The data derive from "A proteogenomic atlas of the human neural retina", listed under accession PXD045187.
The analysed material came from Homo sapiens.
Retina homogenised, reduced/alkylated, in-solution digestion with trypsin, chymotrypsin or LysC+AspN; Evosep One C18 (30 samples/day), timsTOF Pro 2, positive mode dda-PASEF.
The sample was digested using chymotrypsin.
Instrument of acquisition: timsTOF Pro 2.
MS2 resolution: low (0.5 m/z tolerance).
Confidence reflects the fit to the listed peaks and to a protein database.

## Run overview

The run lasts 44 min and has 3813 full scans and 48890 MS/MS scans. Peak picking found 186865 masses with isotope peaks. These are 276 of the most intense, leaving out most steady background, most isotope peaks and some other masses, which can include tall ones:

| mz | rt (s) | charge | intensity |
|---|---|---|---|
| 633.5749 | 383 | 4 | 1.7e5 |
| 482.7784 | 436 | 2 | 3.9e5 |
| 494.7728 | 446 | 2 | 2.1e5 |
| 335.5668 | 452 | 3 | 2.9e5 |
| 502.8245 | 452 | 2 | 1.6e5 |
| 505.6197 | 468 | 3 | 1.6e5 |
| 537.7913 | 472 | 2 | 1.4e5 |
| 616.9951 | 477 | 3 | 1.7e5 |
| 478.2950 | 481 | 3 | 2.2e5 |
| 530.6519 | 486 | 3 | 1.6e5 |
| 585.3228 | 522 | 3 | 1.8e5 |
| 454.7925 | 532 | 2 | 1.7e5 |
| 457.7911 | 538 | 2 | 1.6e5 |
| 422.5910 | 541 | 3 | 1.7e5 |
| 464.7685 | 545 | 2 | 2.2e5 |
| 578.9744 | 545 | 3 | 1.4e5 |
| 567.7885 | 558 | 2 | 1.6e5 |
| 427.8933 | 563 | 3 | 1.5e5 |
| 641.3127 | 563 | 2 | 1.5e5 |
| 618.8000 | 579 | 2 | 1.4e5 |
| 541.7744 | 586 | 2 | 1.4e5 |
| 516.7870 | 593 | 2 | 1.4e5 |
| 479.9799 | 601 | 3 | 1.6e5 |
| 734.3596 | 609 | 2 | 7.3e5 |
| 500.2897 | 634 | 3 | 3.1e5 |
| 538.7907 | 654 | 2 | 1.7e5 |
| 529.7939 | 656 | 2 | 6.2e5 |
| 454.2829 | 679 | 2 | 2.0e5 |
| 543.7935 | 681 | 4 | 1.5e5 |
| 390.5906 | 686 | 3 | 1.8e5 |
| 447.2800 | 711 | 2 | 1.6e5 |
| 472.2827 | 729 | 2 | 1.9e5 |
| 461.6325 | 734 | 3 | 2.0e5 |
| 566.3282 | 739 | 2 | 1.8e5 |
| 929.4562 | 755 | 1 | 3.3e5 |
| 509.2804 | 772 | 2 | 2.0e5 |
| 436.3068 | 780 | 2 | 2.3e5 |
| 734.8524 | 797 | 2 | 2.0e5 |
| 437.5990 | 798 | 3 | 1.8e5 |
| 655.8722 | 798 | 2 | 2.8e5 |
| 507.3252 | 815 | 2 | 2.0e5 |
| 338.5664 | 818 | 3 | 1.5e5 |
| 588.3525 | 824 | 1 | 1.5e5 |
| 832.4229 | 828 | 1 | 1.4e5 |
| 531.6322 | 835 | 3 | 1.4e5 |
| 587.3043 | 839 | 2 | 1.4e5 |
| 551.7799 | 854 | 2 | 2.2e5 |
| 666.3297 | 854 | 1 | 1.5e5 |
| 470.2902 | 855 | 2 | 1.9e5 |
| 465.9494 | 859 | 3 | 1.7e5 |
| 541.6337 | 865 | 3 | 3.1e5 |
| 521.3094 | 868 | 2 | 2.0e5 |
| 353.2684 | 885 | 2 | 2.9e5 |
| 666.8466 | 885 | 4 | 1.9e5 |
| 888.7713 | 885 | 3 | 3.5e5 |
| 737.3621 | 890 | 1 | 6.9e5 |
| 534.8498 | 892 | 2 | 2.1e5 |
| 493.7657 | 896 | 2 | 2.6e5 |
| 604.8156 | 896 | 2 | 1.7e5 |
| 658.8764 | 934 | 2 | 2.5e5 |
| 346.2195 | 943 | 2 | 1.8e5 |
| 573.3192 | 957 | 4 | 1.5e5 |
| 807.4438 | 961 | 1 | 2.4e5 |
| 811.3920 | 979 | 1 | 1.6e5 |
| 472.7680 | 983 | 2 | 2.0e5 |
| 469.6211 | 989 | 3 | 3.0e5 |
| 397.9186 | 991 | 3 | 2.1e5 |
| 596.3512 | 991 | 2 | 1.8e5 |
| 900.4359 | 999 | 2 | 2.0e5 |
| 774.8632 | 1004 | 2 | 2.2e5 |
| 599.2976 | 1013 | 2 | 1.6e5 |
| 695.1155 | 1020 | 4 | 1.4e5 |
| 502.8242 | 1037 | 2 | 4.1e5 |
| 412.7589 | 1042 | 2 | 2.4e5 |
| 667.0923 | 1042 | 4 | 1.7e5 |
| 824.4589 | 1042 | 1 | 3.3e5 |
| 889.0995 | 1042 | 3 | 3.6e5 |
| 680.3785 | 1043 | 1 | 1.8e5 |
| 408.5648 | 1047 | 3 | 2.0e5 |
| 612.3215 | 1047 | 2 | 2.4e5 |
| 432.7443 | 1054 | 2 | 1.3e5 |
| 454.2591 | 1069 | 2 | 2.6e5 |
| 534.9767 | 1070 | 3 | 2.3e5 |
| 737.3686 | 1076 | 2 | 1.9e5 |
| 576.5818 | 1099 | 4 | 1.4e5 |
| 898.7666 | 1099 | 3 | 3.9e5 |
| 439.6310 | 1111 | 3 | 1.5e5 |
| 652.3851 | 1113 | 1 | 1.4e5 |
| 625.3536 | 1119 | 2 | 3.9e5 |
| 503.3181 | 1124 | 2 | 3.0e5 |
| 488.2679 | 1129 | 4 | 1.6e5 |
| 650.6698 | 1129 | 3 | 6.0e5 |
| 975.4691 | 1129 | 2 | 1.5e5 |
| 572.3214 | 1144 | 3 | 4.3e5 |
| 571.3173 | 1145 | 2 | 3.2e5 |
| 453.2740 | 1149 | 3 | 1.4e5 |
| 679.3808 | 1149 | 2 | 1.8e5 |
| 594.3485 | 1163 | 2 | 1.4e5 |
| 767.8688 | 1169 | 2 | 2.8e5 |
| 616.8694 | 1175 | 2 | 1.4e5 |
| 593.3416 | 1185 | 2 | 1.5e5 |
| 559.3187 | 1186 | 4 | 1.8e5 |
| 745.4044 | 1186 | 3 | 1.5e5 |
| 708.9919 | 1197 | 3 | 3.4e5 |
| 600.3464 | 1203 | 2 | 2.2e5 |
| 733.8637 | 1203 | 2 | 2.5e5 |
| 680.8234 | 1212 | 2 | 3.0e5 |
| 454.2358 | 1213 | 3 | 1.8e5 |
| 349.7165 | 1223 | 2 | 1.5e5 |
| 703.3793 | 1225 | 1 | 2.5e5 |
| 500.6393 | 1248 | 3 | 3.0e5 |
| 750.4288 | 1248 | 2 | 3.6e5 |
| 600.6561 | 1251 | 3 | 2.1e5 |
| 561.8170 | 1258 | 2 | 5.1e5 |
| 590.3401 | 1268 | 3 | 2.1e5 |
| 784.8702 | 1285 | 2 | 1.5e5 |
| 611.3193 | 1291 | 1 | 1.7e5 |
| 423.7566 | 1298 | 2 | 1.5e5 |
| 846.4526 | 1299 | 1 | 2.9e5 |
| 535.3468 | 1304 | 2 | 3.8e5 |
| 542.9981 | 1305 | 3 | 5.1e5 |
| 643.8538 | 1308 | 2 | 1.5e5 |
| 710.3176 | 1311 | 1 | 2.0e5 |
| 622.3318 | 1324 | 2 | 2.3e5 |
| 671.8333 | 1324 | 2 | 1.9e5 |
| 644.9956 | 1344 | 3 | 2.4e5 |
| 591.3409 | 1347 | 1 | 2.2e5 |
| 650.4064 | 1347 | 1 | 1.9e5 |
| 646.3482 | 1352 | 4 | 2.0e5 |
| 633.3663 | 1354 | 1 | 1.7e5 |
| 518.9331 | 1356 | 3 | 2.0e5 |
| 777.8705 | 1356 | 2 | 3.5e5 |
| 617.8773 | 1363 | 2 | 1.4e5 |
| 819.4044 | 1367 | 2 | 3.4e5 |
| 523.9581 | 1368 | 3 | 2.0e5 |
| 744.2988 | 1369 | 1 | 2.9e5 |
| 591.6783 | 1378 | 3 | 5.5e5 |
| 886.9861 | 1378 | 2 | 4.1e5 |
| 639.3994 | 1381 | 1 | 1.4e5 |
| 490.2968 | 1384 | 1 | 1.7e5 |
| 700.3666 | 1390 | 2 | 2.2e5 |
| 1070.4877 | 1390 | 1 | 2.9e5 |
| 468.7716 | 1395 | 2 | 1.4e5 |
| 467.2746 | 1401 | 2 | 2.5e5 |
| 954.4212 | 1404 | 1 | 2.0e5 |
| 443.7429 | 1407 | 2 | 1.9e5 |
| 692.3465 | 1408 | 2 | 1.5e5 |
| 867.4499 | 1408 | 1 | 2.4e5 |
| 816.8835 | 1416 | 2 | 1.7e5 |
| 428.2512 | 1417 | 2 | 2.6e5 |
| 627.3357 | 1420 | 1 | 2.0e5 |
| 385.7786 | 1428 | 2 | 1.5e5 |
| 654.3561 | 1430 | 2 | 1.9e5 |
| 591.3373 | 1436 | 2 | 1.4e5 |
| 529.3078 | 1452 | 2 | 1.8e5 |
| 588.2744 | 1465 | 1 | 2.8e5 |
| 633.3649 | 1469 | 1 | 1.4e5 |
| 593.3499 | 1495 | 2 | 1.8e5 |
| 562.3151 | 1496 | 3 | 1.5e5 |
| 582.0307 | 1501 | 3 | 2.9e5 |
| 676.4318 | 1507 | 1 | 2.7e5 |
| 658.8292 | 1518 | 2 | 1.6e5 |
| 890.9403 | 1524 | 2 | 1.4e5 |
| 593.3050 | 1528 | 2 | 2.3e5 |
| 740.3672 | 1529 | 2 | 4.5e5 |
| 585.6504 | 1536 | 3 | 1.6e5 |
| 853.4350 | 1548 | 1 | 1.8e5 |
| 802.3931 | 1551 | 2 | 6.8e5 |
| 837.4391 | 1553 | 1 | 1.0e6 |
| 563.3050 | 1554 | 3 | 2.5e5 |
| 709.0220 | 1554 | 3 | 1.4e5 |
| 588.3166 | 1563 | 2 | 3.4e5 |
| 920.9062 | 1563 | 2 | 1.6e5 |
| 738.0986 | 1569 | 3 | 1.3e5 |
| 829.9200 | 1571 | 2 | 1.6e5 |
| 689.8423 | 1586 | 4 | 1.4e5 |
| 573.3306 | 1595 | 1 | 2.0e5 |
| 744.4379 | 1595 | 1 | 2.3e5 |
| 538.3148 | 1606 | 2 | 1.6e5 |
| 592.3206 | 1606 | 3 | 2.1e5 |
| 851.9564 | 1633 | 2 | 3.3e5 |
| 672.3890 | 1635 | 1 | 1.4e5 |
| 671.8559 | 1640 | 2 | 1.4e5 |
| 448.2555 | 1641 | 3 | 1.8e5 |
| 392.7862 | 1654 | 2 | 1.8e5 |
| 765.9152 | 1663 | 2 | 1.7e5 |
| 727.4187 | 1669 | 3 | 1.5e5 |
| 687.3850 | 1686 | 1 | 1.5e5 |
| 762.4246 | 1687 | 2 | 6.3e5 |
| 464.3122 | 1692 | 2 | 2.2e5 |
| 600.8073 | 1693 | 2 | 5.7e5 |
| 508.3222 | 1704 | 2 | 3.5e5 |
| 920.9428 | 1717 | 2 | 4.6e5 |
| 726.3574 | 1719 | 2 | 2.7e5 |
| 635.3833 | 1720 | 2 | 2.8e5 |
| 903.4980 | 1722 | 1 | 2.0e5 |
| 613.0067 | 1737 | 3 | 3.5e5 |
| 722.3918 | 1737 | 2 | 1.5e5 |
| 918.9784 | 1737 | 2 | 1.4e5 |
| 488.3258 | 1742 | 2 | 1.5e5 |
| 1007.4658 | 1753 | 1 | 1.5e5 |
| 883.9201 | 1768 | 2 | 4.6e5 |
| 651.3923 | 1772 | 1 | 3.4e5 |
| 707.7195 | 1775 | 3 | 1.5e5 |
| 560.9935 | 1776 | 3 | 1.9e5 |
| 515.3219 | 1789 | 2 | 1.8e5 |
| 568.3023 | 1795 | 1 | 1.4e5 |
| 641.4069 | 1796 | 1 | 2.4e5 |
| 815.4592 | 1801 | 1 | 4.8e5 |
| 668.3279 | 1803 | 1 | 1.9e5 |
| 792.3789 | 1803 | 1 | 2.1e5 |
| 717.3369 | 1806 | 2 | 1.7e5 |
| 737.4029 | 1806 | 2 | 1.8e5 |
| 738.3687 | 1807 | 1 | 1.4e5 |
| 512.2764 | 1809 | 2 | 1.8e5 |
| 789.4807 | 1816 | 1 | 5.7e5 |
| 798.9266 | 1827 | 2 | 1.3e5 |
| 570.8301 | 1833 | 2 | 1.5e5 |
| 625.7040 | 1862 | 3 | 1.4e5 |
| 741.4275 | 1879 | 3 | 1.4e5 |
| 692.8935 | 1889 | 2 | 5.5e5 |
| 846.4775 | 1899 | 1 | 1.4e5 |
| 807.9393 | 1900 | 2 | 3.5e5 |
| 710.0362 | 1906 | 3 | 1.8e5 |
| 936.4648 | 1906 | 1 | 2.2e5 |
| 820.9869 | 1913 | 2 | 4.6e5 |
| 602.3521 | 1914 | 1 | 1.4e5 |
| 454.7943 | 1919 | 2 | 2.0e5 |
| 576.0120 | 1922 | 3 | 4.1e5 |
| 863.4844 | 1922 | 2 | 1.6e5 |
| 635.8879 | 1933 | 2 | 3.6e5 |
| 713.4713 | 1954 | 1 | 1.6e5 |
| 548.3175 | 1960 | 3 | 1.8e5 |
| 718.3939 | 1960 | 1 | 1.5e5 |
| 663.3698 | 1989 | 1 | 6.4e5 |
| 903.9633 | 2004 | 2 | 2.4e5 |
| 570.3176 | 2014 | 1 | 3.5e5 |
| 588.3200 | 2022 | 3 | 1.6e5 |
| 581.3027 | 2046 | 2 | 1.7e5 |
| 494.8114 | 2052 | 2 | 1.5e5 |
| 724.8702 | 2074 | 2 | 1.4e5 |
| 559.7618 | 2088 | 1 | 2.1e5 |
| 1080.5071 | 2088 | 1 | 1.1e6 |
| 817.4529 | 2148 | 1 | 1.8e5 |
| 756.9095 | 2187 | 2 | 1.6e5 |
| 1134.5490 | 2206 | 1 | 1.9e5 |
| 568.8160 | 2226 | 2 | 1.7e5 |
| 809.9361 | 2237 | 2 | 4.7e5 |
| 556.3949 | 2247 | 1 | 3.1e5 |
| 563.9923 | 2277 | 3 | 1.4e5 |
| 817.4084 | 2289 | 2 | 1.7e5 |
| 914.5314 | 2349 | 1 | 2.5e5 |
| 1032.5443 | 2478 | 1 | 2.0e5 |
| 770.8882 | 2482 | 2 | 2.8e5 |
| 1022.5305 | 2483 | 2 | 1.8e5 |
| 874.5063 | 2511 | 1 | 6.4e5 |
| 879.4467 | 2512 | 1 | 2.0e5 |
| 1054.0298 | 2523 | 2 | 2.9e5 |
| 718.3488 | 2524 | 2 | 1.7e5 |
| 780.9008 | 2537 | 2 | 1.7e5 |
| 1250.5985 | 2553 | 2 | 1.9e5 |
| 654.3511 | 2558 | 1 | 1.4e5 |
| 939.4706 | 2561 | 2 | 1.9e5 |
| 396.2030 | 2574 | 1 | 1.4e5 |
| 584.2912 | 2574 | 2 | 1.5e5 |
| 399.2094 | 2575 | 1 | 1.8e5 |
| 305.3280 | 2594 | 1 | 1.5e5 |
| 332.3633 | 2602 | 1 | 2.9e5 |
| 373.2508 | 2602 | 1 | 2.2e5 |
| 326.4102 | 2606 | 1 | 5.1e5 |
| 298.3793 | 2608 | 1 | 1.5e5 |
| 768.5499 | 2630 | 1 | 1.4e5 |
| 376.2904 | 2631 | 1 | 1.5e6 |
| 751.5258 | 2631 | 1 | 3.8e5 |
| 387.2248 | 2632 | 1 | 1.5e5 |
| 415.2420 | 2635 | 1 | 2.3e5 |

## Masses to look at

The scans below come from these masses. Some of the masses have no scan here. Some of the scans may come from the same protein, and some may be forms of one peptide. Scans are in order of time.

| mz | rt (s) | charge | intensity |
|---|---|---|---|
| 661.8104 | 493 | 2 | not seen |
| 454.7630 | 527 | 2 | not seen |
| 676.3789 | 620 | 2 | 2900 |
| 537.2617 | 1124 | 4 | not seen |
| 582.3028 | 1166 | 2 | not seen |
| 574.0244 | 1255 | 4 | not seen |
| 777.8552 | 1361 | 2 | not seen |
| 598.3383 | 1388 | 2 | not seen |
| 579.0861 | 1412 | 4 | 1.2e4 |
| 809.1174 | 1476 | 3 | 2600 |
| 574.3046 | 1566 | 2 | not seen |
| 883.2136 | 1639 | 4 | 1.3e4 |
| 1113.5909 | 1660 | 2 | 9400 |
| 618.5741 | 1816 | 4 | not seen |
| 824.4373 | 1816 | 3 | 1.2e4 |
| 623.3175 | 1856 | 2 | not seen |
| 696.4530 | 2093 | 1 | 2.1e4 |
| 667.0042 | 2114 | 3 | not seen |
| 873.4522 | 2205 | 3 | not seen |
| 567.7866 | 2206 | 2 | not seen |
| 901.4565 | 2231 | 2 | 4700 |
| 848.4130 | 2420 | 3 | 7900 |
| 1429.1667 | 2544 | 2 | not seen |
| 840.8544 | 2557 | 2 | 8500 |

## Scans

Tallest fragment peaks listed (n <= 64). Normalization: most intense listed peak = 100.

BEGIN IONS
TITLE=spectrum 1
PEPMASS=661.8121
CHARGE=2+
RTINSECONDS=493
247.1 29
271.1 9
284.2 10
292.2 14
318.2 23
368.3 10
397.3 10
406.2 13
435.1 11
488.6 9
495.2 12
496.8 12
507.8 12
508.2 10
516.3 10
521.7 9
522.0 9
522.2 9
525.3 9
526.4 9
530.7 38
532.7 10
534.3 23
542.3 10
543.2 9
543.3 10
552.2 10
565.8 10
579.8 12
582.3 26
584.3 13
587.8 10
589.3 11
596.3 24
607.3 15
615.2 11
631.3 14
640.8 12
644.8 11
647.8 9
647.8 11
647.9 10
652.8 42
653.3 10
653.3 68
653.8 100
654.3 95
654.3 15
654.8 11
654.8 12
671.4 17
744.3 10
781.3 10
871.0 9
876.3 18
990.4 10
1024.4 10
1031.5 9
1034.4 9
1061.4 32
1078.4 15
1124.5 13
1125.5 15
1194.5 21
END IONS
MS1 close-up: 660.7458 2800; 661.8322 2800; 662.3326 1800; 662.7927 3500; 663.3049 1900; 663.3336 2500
Interpretation: KAVNEKSC[Carbamidomethyl]NC[Carbamidomethyl]L
Certainty: secure, 99%
Not ruled out: nothing close
Protein: Alpha-enolase (ENO1, P06733)
Annotation: [(292.2, "y2"), (406.2, "y3"), (781.3, "y6"), (1024.4, "y8"), (1194.5, "y10"), (542.3, "b5"), (1031.5, "b9"), (525.3, "b5-NH3"), (271.1, "a3"), (652.8, "precursor-H2O 2+")]

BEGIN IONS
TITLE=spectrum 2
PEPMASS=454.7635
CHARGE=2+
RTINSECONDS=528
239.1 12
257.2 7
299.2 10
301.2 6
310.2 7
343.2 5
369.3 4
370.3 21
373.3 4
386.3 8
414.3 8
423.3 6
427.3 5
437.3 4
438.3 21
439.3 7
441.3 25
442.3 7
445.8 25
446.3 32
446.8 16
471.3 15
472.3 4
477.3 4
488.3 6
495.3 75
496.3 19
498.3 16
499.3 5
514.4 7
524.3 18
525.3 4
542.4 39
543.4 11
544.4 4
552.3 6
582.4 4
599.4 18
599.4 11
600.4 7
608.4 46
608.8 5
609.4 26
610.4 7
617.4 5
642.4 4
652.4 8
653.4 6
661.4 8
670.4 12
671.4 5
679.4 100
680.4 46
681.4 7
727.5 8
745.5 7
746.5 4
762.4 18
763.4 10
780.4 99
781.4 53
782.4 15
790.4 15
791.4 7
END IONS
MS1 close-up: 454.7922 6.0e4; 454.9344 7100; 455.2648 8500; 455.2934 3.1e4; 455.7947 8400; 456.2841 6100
Interpretation: KTAIGKAGY
Certainty: secure, 99%
Not ruled out: nothing close
Protein: Alpha-enolase (ENO1, P06733)
Annotation: [(239.1, "y2"), (310.2, "y3"), (438.3, "y4"), (495.3, "y5"), (608.4, "y6"), (679.4, "y7"), (780.4, "y8"), (301.2, "b3"), (414.3, "b4"), (471.3, "b5"), (599.4, "b6"), (670.4, "b7"), (727.5, "b8"), (477.3, "y5-H2O"), (661.4, "y7-H2O"), (762.4, "y8-H2O"), (582.4, "b6-NH3"), (652.4, "b7-H2O"), (386.3, "a4"), (642.4, "a7"), (445.8, "precursor-H2O 2+"), (439.3, "y4 13C"), (472.3, "b5 13C"), (496.3, "y5 13C"), (671.4, "b7 13C"), (680.4, "y7 13C"), (781.4, "y8 13C")]

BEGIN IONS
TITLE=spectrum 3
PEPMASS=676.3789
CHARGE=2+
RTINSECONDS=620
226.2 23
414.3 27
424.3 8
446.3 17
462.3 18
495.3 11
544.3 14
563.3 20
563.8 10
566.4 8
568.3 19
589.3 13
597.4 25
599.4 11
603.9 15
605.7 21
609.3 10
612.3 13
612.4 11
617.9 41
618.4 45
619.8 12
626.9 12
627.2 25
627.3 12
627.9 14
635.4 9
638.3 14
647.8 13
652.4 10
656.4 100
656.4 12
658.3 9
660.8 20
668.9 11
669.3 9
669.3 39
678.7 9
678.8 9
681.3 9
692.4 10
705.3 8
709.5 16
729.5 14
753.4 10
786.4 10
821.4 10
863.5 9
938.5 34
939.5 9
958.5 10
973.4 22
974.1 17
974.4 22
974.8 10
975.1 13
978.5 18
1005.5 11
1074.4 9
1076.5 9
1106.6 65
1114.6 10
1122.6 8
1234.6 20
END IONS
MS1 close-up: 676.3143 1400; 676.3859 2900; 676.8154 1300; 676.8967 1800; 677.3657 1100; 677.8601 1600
Compared with scan 2, this peptide measures about 443.23 Da heavier. Shared peaks include scan 2's b4 and b6. Moved by the same mass: scan 2's y3 to 753.4 (y7 here), y5 to 938.5 (y9 here), y7 to 1122.6 (y11 here).
Interpretation: KTAIGKAGYTDKV
Certainty: secure, 99%
Not ruled out: nothing close
Protein: Alpha-enolase (ENO1, P06733)
Annotation: [(462.3, "y4"), (753.4, "y7"), (938.5, "y9"), (1122.6, "y11"), (612.3, "y12 2+"), (414.3, "b4"), (599.4, "b6"), (1106.6, "b11"), (1234.6, "b12"), (617.9, "b12 2+"), (863.5, "y8-H2O"), (652.4, "b7-H2O"), (709.5, "b8-H2O"), (939.5, "y9 13C")]

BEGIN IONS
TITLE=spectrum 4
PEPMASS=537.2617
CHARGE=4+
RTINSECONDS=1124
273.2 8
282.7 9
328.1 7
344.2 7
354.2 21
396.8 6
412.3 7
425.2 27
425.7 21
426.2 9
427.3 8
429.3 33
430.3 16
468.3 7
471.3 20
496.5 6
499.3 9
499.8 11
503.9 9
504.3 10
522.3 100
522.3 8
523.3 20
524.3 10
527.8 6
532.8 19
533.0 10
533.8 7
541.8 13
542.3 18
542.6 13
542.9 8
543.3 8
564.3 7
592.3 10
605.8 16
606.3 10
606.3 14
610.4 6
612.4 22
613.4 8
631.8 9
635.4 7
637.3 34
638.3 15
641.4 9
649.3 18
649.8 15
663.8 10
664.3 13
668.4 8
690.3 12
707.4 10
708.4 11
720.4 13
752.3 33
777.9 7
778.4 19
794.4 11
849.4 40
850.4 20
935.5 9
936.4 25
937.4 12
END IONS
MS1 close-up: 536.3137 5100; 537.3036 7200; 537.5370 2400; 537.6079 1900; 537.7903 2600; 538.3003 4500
Interpretation: RSGKYDLDFKSPDDPSRY
Certainty: secure, 99%
Not ruled out: nothing close
Protein: Alpha-enolase (ENO1, P06733)
Annotation: [(425.2, "y3"), (522.3, "y4"), (637.3, "y5"), (752.3, "y6"), (849.4, "y7"), (936.4, "y8"), (663.8, "y11 2+"), (720.4, "y12 2+"), (777.9, "y13 2+"), (429.3, "b4"), (592.3, "b5"), (707.4, "b6"), (354.2, "b6 2+"), (935.5, "b8"), (468.3, "b8 2+"), (541.8, "b9 2+"), (605.8, "b10 2+"), (649.3, "b11 2+"), (412.3, "b4-NH3"), (690.3, "b6-NH3"), (273.2, "a3"), (564.3, "a5"), (504.3, "y4-H2O or b13 3+"), (638.3, "y5 13C"), (850.4, "y7 13C"), (937.4, "y8 13C")]

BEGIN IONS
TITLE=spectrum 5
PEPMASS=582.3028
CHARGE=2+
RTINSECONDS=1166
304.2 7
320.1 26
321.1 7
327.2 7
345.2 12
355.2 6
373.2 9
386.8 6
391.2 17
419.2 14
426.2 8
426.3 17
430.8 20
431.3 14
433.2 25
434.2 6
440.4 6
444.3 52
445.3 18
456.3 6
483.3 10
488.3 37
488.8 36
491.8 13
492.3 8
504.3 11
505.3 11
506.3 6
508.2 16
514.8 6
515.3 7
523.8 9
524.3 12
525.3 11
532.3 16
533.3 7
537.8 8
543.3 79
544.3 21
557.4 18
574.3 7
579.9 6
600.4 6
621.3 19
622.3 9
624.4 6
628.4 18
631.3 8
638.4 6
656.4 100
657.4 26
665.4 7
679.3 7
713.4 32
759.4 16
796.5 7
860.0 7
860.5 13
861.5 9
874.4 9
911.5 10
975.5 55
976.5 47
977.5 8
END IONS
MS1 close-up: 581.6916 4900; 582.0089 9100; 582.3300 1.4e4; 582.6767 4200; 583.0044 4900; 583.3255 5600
Interpretation: TDKVVIGM[Oxidation]DVA
Certainty: secure, 99%
Not ruled out: nothing close
Protein: Alpha-enolase (ENO1, P06733)
Annotation: [(304.2, "y3"), (508.2, "y5"), (621.3, "y6"), (345.2, "b3"), (444.3, "b4"), (543.3, "b5"), (656.4, "b6"), (713.4, "b7"), (860.5, "b8"), (430.8, "b8 2+"), (975.5, "b9"), (488.3, "b9 2+"), (537.8, "b10 2+"), (433.2, "y4-H2O"), (327.2, "b3-H2O"), (426.3, "b4-H2O"), (638.4, "b6-H2O"), (515.3, "a5"), (628.4, "a6"), (445.3, "b4 13C"), (544.3, "b5 13C"), (622.3, "y6 13C"), (657.4, "b6 13C"), (861.5, "b8 13C")]

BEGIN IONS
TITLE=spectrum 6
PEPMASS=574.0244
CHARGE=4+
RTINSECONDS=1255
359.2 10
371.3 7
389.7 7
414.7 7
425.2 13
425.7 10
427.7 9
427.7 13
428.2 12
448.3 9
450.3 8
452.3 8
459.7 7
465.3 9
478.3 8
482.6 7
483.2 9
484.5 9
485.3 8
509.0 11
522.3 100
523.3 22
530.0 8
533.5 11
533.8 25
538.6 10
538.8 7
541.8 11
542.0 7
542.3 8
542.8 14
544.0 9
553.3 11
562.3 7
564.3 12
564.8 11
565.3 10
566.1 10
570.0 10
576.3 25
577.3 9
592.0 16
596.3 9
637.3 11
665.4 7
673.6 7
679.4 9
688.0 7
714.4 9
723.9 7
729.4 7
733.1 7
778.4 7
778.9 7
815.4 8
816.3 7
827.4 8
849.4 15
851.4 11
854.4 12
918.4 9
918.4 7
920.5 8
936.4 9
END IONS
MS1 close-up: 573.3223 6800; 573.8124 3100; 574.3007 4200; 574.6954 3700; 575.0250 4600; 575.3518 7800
Relative to scan 4, this peptide measures about 147.05 Da heavier. Shared peaks include scan 4's y3, y4, y5, y7 and y8. Moved by the same mass, divided by the ion's charge: scan 4's b4 to 576.3 (b5 here), b6 to 854.4 (b7 here), b6 2+ to 427.7 (b7 2+ here), b8 2+ to 541.8 (b9 2+ here), b10 2+ to 679.4 (b11 2+ here).
Interpretation: FRSGKYDLDFKSPDDPSRY
Certainty: secure, 99%
Not ruled out: nothing close
Protein: Alpha-enolase (ENO1, P06733)
Annotation: [(425.2, "y3"), (522.3, "y4"), (637.3, "y5"), (849.4, "y7"), (936.4, "y8"), (448.3, "b4"), (576.3, "b5"), (854.4, "b7"), (427.7, "b7 2+"), (541.8, "b9 2+"), (679.4, "b11 2+"), (918.4, "y8-H2O"), (523.3, "y4 13C"), (577.3, "b5 13C")]

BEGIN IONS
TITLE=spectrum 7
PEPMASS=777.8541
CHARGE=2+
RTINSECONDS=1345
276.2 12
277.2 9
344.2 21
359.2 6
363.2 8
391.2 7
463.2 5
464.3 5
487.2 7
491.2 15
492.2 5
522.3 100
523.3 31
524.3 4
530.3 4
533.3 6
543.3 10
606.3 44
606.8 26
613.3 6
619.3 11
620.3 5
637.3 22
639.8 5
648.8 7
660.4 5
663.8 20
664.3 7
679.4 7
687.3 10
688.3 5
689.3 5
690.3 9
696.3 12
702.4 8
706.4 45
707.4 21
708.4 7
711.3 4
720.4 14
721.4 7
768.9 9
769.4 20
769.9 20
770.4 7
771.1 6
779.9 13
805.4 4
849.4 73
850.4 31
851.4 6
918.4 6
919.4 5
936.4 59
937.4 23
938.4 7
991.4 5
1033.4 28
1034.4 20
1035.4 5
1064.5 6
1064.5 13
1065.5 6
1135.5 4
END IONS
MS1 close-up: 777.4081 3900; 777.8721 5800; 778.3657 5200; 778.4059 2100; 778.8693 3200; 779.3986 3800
Relative to scan 4, this peptide measures about 591.32 Da lighter. The peaks in common include that scan's y4, y5, y7, y8, y11 2+ and y12 2+. Moved by the same mass: scan 4's b8 to 344.2 (b3 here).
Interpretation: DLDFKSPDDPSRY
Certainty: secure, 99%
Not ruled out: nothing close
Protein: Alpha-enolase (ENO1, P06733)
Annotation: [(522.3, "y4"), (637.3, "y5"), (849.4, "y7"), (936.4, "y8"), (1064.5, "y9"), (606.3, "y10 2+"), (663.8, "y11 2+"), (720.4, "y12 2+"), (344.2, "b3"), (491.2, "b4"), (619.3, "b5"), (706.4, "b6"), (1033.4, "b9"), (687.3, "b12 2+"), (463.2, "a4"), (768.9, "precursor-H2O 2+"), (492.2, "b4 13C"), (523.3, "y4 13C"), (707.4, "b6 13C"), (850.4, "y7 13C"), (937.4, "y8 13C"), (1034.4, "b9 13C"), (1065.5, "y9 13C")]

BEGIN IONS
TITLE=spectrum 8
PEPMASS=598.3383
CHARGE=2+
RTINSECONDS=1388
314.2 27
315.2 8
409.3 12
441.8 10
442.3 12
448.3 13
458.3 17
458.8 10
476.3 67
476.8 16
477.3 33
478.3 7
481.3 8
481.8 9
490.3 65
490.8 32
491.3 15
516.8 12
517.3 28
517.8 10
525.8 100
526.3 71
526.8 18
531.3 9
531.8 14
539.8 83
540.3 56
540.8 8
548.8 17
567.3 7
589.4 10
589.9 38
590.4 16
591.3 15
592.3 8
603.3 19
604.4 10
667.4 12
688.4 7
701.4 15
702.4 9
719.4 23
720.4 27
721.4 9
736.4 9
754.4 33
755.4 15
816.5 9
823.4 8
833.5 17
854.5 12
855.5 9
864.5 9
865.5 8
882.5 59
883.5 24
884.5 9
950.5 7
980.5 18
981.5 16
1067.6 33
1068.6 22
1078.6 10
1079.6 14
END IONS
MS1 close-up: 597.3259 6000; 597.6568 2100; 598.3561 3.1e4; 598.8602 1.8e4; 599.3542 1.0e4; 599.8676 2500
Interpretation: KSFIKDYPVV
Certainty: secure, 99%
Not ruled out: nothing close
Protein: Alpha-enolase (ENO1, P06733)
Annotation: [(314.2, "y3"), (477.3, "y4"), (592.3, "y5"), (720.4, "y6"), (833.5, "y7"), (980.5, "y8"), (490.8, "y8 2+"), (1067.6, "y9"), (476.3, "b4"), (719.4, "b6"), (882.5, "b7"), (490.3, "b8 2+"), (1078.6, "b9"), (539.8, "b9 2+"), (816.5, "y7-NH3"), (458.3, "b4-H2O"), (701.4, "b6-H2O"), (864.5, "b7-H2O"), (448.3, "a4"), (854.5, "a7"), (589.4, "precursor-H2O 2+"), (478.3, "y4 13C"), (721.4, "y6 13C"), (883.5, "b7 13C"), (1068.6, "y9 13C")]

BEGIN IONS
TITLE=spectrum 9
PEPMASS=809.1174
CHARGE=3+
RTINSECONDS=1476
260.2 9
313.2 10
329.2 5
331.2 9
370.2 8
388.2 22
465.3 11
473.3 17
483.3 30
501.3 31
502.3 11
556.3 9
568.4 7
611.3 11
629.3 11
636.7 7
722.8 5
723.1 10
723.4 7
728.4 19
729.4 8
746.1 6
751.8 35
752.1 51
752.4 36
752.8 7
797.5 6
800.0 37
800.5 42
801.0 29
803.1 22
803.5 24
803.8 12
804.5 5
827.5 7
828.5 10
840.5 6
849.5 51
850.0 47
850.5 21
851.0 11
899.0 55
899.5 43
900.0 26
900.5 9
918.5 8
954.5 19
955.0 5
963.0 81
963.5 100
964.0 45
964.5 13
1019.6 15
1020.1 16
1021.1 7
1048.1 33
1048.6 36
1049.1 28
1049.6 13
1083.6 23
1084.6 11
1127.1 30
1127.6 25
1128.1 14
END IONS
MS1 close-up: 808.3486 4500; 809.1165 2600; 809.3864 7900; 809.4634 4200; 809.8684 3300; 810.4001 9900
Interpretation: TASAGIQVVGDDLTVTNPKRIAKA
Certainty: probable, 90%
Not ruled out: nothing close
Protein: Alpha-enolase (ENO1, P06733)
Annotation: [(800.0, "y15 2+"), (849.5, "y16 2+"), (899.0, "y17 2+"), (963.0, "y18 2+"), (1020.1, "y19 2+"), (1048.6, "y20 2+"), (1083.6, "y21 2+"), (723.1, "y21 3+"), (1127.1, "y22 2+"), (752.1, "y22 3+"), (260.2, "b3"), (331.2, "b4"), (388.2, "b5"), (501.3, "b6"), (629.3, "b7"), (728.4, "b8"), (827.5, "b9"), (840.5, "y16-H2O 2+"), (313.2, "b4-H2O"), (370.2, "b5-H2O"), (483.3, "b6-H2O"), (611.3, "b7-H2O"), (473.3, "a6"), (803.5, "precursor-H2O 3+"), (502.3, "b6 13C"), (729.4, "b8 13C")]

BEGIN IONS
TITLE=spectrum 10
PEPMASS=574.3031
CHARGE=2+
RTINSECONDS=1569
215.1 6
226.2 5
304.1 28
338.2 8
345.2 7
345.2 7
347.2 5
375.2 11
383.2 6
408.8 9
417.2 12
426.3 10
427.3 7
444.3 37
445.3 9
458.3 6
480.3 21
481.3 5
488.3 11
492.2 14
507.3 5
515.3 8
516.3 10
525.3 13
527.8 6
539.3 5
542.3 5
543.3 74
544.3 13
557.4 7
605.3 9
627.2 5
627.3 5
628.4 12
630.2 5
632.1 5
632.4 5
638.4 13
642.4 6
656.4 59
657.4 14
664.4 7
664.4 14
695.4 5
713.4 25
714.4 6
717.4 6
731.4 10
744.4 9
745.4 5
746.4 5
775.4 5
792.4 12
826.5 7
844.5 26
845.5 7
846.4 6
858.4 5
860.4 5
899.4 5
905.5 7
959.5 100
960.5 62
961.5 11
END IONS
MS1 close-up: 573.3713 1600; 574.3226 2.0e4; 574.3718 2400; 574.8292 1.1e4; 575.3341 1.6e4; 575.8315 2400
Compared with scan 5, this peptide measures about 16.00 Da lighter. Shared peaks include that scan's b3, b4, b5, b6, b7 and y3. Moved by the same mass, divided by the ion's charge: that scan's b8 to 844.5, b9 to 959.5, b9 2+ to 480.3, y5 to 492.2, y6 to 605.3.
Interpretation: TDKVVIGMDVA
Certainty: secure, 99%
Not ruled out: nothing close
Protein: Alpha-enolase (ENO1, P06733)
Annotation: [(304.1, "y3"), (492.2, "y5"), (605.3, "y6"), (345.2, "b3"), (444.3, "b4"), (543.3, "b5"), (656.4, "b6"), (713.4, "b7"), (844.5, "b8"), (959.5, "b9"), (480.3, "b9 2+"), (417.2, "y4-H2O"), (426.3, "b4-H2O"), (525.3, "b5-H2O"), (638.4, "b6-H2O"), (695.4, "b7-H2O"), (826.5, "b8-H2O"), (628.4, "a6"), (445.3, "b4 13C"), (544.3, "b5 13C"), (657.4, "b6 13C"), (714.4, "b7 13C"), (845.5, "b8 13C"), (960.5, "b9 13C")]

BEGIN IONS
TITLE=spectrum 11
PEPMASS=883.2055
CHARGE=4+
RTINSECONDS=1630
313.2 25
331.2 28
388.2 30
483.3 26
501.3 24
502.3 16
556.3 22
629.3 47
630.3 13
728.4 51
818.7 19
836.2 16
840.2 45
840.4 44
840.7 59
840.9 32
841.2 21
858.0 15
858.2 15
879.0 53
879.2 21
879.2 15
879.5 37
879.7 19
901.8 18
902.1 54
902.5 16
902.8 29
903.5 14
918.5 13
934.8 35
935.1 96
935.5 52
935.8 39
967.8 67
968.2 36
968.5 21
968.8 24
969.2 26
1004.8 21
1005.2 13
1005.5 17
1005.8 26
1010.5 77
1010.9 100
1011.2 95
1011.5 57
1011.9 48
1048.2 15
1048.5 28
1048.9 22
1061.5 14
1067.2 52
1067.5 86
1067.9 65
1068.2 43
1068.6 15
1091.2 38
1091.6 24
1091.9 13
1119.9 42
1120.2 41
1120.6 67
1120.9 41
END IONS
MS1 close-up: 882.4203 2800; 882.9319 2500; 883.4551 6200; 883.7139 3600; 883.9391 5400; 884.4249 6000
Relative to scan 9, this peptide measures about 1104.46 Da heavier. Recurring here: that scan's b4, b5, b6, b7 and b8. Shifted by that mass, divided by the ion's charge: scan 9's y21 3+ to 1091.2 (y30 3+ here), y22 3+ to 1120.2 (y31 3+ here).
Interpretation: TASAGIQVVGDDLTVTNPKRIAKAVNEKSC[Carbamidomethyl]NC[Carbamidomethyl]L
Certainty: probable, 90%
Not ruled out: nothing close
Protein: Alpha-enolase (ENO1, P06733)
Annotation: [(902.1, "y24 3+"), (968.2, "y26 3+"), (1010.9, "y27 3+"), (1048.5, "y28 3+"), (1067.5, "y29 3+"), (1091.2, "y30 3+"), (1120.2, "y31 3+"), (331.2, "b4"), (388.2, "b5"), (501.3, "b6"), (629.3, "b7"), (728.4, "b8"), (313.2, "b4-H2O"), (483.3, "b6-H2O"), (934.8, "b19 2+ or y25 3+"), (879.0, "precursor-H2O 4+"), (630.3, "b7 13C")]

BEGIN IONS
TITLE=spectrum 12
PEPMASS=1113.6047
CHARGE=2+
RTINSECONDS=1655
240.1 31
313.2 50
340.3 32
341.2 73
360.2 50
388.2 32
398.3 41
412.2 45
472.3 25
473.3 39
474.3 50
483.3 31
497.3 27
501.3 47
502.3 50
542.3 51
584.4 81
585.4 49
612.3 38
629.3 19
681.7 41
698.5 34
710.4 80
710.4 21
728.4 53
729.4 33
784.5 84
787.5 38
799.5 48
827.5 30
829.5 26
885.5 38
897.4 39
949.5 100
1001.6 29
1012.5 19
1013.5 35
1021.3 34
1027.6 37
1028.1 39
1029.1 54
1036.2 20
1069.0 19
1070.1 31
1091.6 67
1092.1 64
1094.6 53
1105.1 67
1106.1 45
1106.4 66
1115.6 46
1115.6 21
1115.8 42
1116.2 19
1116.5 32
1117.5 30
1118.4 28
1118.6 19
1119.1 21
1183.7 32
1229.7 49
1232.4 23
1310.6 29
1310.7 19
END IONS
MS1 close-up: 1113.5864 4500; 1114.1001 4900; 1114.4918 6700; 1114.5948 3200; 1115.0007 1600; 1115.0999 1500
Against scan 9, the neutral mass is about 199.14 Da lighter. Shared peaks include that scan's b5, b6, b7, b8 and b9. Moved by the same mass, divided by the ion's charge: that scan's y22 2+ to 1027.6 (y20 2+ here).
Interpretation: TASAGIQVVGDDLTVTNPKRIA
Certainty: secure, 99%
Not ruled out: nothing close
Protein: Alpha-enolase (ENO1, P06733)
Annotation: [(584.4, "y5"), (698.5, "y6"), (799.5, "y7"), (1027.6, "y20 2+"), (388.2, "b5"), (501.3, "b6"), (629.3, "b7"), (728.4, "b8"), (827.5, "b9"), (1012.5, "b20 2+"), (1069.0, "b21 2+"), (341.2, "y3-H2O"), (313.2, "b4-H2O"), (483.3, "b6-H2O"), (612.3, "b7-NH3"), (710.4, "b8-H2O"), (1310.6, "b14-H2O")]

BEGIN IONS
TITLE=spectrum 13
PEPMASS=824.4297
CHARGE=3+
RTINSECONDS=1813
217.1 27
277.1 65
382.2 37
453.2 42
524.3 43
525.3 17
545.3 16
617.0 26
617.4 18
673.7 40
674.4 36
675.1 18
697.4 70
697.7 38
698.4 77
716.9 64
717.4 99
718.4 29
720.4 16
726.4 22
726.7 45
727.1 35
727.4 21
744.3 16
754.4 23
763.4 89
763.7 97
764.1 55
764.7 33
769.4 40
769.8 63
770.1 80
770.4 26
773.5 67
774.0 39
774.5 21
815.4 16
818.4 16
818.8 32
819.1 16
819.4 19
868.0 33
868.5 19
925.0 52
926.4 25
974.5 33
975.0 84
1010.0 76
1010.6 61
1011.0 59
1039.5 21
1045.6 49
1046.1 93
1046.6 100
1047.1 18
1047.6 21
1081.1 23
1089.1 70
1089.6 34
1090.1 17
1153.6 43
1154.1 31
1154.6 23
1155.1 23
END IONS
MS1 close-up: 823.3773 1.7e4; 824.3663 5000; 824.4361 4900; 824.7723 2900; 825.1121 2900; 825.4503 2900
Interpretation: KTAIGKAGYTDKVVIGMDVAASEF
Certainty: probable, 90%
Not ruled out: nothing close
Protein: Alpha-enolase (ENO1, P06733)
Annotation: [(382.2, "y3"), (453.2, "y4"), (524.3, "y5"), (926.4, "y9"), (1039.5, "y10"), (716.9, "b14 2+"), (773.5, "b15 2+"), (925.0, "b18 2+"), (617.0, "b18 3+"), (974.5, "b19 2+"), (1010.0, "b20 2+"), (1046.1, "b21 2+"), (697.7, "b21 3+"), (1089.1, "b22 2+"), (726.7, "b22 3+"), (1153.6, "b23 2+"), (769.8, "b23 3+"), (818.8, "precursor-H2O 3+"), (525.3, "y5 13C")]

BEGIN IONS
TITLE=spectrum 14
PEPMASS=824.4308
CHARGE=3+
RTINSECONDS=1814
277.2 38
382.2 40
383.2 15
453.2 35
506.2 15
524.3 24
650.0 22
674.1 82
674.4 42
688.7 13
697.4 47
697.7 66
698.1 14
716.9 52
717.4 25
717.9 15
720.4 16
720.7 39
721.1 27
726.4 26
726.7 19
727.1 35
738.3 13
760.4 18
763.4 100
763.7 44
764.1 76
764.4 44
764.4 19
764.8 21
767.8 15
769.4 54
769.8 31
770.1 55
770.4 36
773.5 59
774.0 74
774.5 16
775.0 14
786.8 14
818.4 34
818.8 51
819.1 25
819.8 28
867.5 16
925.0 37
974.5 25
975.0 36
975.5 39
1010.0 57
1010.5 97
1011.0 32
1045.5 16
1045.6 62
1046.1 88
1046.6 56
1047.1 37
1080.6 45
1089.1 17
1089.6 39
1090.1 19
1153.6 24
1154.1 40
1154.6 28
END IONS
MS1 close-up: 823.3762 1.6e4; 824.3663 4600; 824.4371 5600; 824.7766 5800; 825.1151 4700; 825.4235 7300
Same precursor as scan 13 and at about the same time. Recurring here: scan 13's b21 3+, b22 2+, b22 3+, b23 2+, b23 3+, y3, y4 and y5.
Interpretation: KTAIGKAGYTDKVVIGMDVAASEF
Certainty: probable, 90%
Not ruled out: nothing close
Protein: Alpha-enolase (ENO1, P06733)
Annotation: [(382.2, "y3"), (453.2, "y4"), (524.3, "y5"), (738.3, "y7"), (716.9, "b14 2+"), (773.5, "b15 2+"), (867.5, "b17 2+"), (925.0, "b18 2+"), (975.0, "b19 2+"), (1010.5, "b20 2+"), (1046.1, "b21 2+"), (697.7, "b21 3+"), (1089.1, "b22 2+"), (726.7, "b22 3+"), (1154.1, "b23 2+"), (769.8, "b23 3+"), (506.2, "y5-H2O"), (818.8, "precursor-H2O 3+"), (383.2, "y3 13C")]

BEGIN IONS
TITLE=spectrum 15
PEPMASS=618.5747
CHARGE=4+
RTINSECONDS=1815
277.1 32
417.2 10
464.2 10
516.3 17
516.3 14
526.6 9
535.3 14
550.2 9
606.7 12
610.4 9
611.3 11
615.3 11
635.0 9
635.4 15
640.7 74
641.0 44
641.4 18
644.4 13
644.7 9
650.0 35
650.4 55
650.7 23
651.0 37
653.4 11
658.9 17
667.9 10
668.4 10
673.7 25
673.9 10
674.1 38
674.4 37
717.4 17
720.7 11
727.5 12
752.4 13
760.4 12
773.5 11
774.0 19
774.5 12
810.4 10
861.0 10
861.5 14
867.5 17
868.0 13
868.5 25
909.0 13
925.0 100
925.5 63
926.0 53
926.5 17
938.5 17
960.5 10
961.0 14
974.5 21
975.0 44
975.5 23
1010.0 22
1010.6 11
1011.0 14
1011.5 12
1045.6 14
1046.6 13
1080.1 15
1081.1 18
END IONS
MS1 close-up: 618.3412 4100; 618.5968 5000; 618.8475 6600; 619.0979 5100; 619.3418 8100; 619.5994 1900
Same neutral mass as scan 14, in a different charge state and at about the same time. Shared peaks include that scan's b15 2+, b17 2+, b18 2+, b19 2+ and b21 2+.
Interpretation: KTAIGKAGYTDKVVIGMDVAASEF
Certainty: probable, 90%
Not ruled out: nothing close
Protein: Alpha-enolase (ENO1, P06733)
Annotation: [(727.5, "b8"), (773.5, "b15 2+"), (867.5, "b17 2+"), (925.0, "b18 2+"), (975.0, "b19 2+"), (650.4, "b19 3+"), (1010.0, "b20 2+"), (674.1, "b20 3+"), (1045.6, "b21 2+"), (653.4, "b7-NH3")]

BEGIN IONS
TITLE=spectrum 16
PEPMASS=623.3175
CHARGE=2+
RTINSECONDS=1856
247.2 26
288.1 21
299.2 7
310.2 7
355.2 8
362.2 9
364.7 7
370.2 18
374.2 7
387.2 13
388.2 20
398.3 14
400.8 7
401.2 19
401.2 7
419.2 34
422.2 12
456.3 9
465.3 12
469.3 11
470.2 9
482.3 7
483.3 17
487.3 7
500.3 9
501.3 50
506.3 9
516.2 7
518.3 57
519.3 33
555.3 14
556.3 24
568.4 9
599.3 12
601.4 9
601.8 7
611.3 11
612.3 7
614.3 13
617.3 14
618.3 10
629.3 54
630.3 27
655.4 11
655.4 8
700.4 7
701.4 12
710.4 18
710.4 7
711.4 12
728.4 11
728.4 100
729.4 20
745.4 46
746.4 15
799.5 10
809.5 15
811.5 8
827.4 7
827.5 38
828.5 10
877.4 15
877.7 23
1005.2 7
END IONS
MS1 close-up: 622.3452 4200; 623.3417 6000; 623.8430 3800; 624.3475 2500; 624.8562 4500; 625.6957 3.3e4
Relative to scan 12, the neutral mass is about 980.57 Da lighter. Recurring here: that scan's b5, b6, b7, b8 and b9.
Interpretation: TASAGIQVVGDDL
Certainty: secure, 99%
Not ruled out: nothing close
Protein: Alpha-enolase (ENO1, P06733)
Annotation: [(247.2, "y2"), (362.2, "y3"), (419.2, "y4"), (518.3, "y5"), (617.3, "y6"), (745.4, "y7"), (388.2, "b5"), (501.3, "b6"), (629.3, "b7"), (728.4, "b8"), (827.5, "b9"), (401.2, "y4-H2O"), (500.3, "y5-H2O"), (599.3, "y6-H2O"), (370.2, "b5-H2O"), (483.3, "b6-H2O"), (611.3, "b7-H2O"), (710.4, "b8-H2O"), (809.5, "b9-H2O"), (601.4, "a7"), (700.4, "a8"), (799.5, "a9"), (614.3, "precursor-H2O 2+"), (630.3, "b7 13C"), (729.4, "b8 13C"), (746.4, "y7 13C"), (828.5, "b9 13C")]

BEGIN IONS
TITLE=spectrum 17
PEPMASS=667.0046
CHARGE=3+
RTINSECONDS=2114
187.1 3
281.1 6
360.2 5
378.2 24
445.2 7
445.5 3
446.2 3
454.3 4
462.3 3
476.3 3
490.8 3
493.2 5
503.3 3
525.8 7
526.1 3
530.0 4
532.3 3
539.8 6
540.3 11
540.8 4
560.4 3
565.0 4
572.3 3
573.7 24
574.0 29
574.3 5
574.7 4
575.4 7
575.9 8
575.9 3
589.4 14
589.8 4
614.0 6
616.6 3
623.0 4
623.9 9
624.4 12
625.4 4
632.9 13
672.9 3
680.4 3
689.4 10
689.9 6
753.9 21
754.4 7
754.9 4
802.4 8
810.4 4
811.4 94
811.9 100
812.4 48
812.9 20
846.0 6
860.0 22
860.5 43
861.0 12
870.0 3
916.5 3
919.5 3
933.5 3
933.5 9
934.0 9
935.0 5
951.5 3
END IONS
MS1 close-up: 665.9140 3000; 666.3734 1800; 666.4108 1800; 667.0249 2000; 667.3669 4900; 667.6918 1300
Interpretation: KSFIKDYPVVSIEDPFD
Certainty: secure, 99%
Not ruled out: nothing close
Protein: Alpha-enolase (ENO1, P06733)
Annotation: [(281.1, "y2"), (378.2, "y3"), (493.2, "y4"), (476.3, "b4"), (539.8, "b9 2+"), (589.4, "b10 2+"), (632.9, "b11 2+"), (689.4, "b12 2+"), (753.9, "b13 2+"), (811.4, "b14 2+"), (860.0, "b15 2+"), (574.0, "b15 3+"), (933.5, "b16 2+"), (623.9, "b11-H2O 2+")]

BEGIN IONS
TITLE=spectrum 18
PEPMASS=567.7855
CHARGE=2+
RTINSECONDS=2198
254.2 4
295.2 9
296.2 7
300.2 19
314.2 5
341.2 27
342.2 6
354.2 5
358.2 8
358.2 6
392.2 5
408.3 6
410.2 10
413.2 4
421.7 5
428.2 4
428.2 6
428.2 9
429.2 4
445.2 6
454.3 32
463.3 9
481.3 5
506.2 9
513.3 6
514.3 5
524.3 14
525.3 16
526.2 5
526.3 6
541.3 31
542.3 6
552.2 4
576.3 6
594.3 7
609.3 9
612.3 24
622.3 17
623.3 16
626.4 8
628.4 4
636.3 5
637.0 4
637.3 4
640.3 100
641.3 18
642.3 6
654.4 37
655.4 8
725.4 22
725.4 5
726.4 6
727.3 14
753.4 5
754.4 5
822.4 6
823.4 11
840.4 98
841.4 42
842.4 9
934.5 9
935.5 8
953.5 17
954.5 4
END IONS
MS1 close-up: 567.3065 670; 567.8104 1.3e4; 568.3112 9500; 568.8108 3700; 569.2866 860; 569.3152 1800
Interpretation: ISPDQLADLY
Certainty: secure, 99%
Not ruled out: nothing close
Protein: Alpha-enolase (ENO1, P06733)
Annotation: [(295.2, "y2"), (410.2, "y3"), (481.3, "y4"), (594.3, "y5"), (934.5, "y8"), (413.2, "b4"), (541.3, "b5"), (654.4, "b6"), (725.4, "b7"), (840.4, "b8"), (953.5, "b9"), (392.2, "y3-H2O"), (463.3, "y4-H2O"), (576.3, "y5-H2O"), (524.3, "b5-NH3"), (636.3, "b6-H2O"), (822.4, "b8-H2O"), (823.4, "b8-NH3"), (513.3, "a5"), (626.4, "a6"), (542.3, "b5 13C"), (655.4, "b6 13C"), (841.4, "b8 13C"), (954.5, "b9 13C")]

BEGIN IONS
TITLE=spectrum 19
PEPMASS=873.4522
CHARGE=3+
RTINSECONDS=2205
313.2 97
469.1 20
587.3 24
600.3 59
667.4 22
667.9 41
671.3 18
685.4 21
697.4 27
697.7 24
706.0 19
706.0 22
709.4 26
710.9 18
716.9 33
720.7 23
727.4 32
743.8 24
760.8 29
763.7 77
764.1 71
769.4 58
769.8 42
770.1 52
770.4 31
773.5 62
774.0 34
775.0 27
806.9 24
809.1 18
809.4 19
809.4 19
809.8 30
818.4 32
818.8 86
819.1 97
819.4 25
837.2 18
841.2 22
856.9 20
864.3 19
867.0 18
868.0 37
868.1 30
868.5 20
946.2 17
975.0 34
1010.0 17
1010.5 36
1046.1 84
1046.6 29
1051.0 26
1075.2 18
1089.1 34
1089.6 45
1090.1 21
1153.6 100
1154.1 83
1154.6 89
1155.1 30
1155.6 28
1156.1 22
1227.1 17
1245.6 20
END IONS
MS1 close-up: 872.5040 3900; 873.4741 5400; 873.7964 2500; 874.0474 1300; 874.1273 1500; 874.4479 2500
Against scan 14, the neutral mass is about 147.06 Da heavier. Recurring here: that scan's b21 2+, b21 3+, b22 2+, b23 2+ and b23 3+. Moved by the same mass: scan 14's y4 to 600.3 (y5 here), y5 to 671.3 (y6 here).
Interpretation: KTAIGKAGYTDKVVIGMDVAASEFF
Certainty: secure, 99%
Not ruled out: nothing close
Protein: Alpha-enolase (ENO1, P06733)
Annotation: [(313.2, "y2"), (600.3, "y5"), (671.3, "y6"), (770.4, "y7"), (1245.6, "y24 2+"), (727.4, "b8"), (667.4, "b13 2+"), (1010.0, "b20 2+"), (1046.1, "b21 2+"), (697.4, "b21 3+"), (1089.1, "b22 2+"), (1153.6, "b23 2+"), (769.8, "b23 3+"), (1227.1, "b24 2+"), (818.8, "b24 3+"), (709.4, "b8-H2O"), (716.9, "b14 2+ or y20 3+"), (773.5, "b15 2+ or y22 3+"), (975.0, "y18 2+ or b19 2+")]

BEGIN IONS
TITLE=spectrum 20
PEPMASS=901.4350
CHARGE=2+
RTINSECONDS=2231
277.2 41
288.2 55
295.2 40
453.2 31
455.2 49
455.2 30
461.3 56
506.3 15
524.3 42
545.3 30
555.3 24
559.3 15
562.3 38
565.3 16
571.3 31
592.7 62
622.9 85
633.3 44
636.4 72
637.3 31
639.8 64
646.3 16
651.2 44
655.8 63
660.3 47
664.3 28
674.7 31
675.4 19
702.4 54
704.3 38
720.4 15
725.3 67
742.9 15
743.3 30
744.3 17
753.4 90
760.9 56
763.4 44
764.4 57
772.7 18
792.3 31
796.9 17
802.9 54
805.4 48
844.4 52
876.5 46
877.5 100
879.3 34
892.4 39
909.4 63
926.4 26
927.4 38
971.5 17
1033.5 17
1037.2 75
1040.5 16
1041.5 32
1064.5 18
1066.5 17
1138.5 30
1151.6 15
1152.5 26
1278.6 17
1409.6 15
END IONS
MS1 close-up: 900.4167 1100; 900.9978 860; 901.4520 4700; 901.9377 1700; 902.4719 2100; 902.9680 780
Compared with scan 13, the neutral mass is about 669.41 Da lighter. Shared peaks include scan 13's y4, y5 and y9. Shifted by that mass, divided by the ion's charge: scan 13's b20 2+ to 675.4 (b13 2+ here).
Interpretation: GYTDKVVIGMDVAASEF
Certainty: secure, 99%
Not ruled out: nothing close
Protein: Alpha-enolase (ENO1, P06733)
Annotation: [(295.2, "y2"), (453.2, "y4"), (524.3, "y5"), (926.4, "y9"), (1138.5, "y11"), (565.3, "b5"), (664.3, "b6"), (763.4, "b7"), (876.5, "b8"), (1064.5, "b10"), (1278.6, "b12"), (675.4, "b13 2+"), (506.3, "y5-H2O"), (720.4, "y7-H2O"), (646.3, "b6-H2O"), (1151.6, "a11"), (892.4, "precursor-H2O 2+")]

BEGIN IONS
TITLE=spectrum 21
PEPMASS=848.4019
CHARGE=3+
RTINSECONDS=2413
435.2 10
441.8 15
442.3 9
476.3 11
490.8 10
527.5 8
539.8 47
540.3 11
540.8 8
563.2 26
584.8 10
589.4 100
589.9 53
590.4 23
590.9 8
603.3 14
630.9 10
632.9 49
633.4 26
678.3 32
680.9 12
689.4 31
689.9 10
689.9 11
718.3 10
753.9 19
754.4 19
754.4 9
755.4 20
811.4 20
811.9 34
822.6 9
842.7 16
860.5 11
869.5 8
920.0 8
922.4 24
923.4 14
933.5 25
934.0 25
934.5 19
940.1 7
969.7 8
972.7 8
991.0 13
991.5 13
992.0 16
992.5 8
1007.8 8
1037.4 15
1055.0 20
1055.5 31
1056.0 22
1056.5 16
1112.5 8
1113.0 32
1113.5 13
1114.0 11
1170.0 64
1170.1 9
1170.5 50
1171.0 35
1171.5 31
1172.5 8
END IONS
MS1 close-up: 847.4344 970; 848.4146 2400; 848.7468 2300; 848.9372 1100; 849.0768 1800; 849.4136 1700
Against scan 17, the neutral mass is about 544.19 Da heavier. Shared peaks include scan 17's b4, b9 2+, b10 2+, b11 2+, b12 2+, b13 2+, b14 2+ and b16 2+. Moved by the same mass: scan 17's y3 to 922.4 (y7 here), y4 to 1037.4 (y8 here).
Interpretation: KSFIKDYPVVSIEDPFDQDDW
Certainty: secure, 99%
Not ruled out: nothing close
Protein: Alpha-enolase (ENO1, P06733)
Annotation: [(435.2, "y3"), (563.2, "y4"), (678.3, "y5"), (922.4, "y7"), (1037.4, "y8"), (476.3, "b4"), (441.8, "b7 2+"), (539.8, "b9 2+"), (589.4, "b10 2+"), (632.9, "b11 2+"), (689.4, "b12 2+"), (753.9, "b13 2+"), (811.4, "b14 2+"), (933.5, "b16 2+"), (991.0, "b17 2+"), (1055.5, "b18 2+"), (1113.0, "b19 2+"), (1170.0, "b20 2+"), (842.7, "precursor-H2O 3+"), (923.4, "y7 13C")]

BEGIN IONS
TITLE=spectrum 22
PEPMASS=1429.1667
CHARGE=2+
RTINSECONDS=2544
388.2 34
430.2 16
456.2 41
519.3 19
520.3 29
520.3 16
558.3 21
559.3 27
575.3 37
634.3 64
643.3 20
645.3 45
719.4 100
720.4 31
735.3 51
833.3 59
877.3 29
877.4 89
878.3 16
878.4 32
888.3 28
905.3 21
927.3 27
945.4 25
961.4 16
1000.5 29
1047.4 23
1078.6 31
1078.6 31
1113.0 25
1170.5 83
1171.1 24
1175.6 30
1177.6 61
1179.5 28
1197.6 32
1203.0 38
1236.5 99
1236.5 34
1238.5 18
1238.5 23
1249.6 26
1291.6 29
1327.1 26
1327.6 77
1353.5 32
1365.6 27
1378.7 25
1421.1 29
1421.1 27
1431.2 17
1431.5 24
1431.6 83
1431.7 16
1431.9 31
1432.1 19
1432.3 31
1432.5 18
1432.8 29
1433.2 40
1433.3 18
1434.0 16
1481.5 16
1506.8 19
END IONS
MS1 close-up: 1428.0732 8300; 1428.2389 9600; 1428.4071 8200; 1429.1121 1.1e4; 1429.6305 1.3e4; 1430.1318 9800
Relative to scan 21, this peptide measures about 314.13 Da heavier. Shifted by that mass, divided by the ion's charge: scan 21's b20 2+ to 1327.1 (b23 2+ here), y4 to 877.4 (y7 here), y7 to 1236.5 (y10 here).
Interpretation: KSFIKDYPVVSIEDPFDQDDWGAW
Certainty: probable, 90%
Not ruled out: nothing close
Protein: Alpha-enolase (ENO1, P06733)
Annotation: [(519.3, "y4"), (634.3, "y5"), (877.4, "y7"), (1236.5, "y10"), (1365.6, "y23 2+"), (719.4, "b6"), (1078.6, "b9"), (1177.6, "b10"), (1506.8, "b13"), (1291.6, "b22 2+"), (1327.1, "b23 2+"), (720.4, "b6 13C"), (878.3, "y7 13C")]

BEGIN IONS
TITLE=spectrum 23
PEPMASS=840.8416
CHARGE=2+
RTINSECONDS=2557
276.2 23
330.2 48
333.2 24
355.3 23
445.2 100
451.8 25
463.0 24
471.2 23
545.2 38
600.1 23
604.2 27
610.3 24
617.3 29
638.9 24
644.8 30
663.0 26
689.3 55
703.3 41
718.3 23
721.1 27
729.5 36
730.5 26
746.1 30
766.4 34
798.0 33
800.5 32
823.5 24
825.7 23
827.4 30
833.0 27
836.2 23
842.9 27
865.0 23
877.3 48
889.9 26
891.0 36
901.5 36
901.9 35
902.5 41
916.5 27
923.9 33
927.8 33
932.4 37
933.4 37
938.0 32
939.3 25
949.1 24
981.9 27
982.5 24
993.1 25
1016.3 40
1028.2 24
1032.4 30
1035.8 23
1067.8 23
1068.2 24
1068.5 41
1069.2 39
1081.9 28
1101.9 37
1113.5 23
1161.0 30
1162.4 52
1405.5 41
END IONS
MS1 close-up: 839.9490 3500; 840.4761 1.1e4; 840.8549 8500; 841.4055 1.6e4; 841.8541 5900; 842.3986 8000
Interpretation: SIEDPFDQDDWGAW
Certainty: secure, 99%
Not ruled out: nothing close
Protein: Alpha-enolase (ENO1, P06733)
Annotation: [(276.2, "y2"), (333.2, "y3"), (877.3, "y7"), (330.2, "b3"), (445.2, "b4"), (689.3, "b6"), (932.4, "b8"), (1162.4, "b10"), (1405.5, "b12"), (617.3, "y5-NH3")]

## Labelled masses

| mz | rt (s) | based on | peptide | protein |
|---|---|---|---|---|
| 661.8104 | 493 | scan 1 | KAVNEKSC[Carbamidomethyl]NC[Carbamidomethyl]L | ENO1 |
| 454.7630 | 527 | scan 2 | KTAIGKAGY | ENO1 |
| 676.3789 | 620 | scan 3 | KTAIGKAGYTDKV | ENO1 |
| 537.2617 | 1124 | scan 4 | RSGKYDLDFKSPDDPSRY | ENO1 |
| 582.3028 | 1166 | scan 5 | TDKVVIGM[Oxidation]DVA | ENO1 |
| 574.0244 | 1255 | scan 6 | FRSGKYDLDFKSPDDPSRY | ENO1 |
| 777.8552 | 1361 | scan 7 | DLDFKSPDDPSRY | ENO1 |
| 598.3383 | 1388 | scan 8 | KSFIKDYPVV | ENO1 |
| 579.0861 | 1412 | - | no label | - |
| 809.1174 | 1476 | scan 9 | TASAGIQVVGDDLTVTNPKRIAKA | ENO1 |
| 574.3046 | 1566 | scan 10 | TDKVVIGMDVA | ENO1 |
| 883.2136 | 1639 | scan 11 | TASAGIQVVGDDLTVTNPKRIAKAVNEKSC[Carbamidomethyl]NC[Carbamidomethyl]L | ENO1 |
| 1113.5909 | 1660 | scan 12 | TASAGIQVVGDDLTVTNPKRIA | ENO1 |
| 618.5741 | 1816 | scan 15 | KTAIGKAGYTDKVVIGMDVAASEF | ENO1 |
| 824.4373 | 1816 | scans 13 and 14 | KTAIGKAGYTDKVVIGMDVAASEF | ENO1 |
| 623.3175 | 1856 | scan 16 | TASAGIQVVGDDL | ENO1 |
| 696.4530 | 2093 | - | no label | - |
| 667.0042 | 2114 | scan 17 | KSFIKDYPVVSIEDPFD | ENO1 |
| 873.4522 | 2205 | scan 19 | KTAIGKAGYTDKVVIGMDVAASEFF | ENO1 |
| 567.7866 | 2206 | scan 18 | ISPDQLADLY | ENO1 |
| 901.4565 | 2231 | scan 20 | GYTDKVVIGMDVAASEF | ENO1 |
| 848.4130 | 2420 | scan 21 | KSFIKDYPVVSIEDPFDQDDW | ENO1 |
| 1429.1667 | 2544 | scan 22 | KSFIKDYPVVSIEDPFDQDDWGAW | ENO1 |
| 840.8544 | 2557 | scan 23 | SIEDPFDQDDWGAW | ENO1 |

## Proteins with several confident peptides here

- Scans 1, 2, 3, 4, 5, 6, 7, 8, 9, 10, 11, 12, 13, 14, 15, 16, 17, 18, 19, 20, 21, 22 and 23: 20 peptides of Alpha-enolase (ENO1, P06733). These scans cover residues 228-304 and 308-340 of its 434 residues.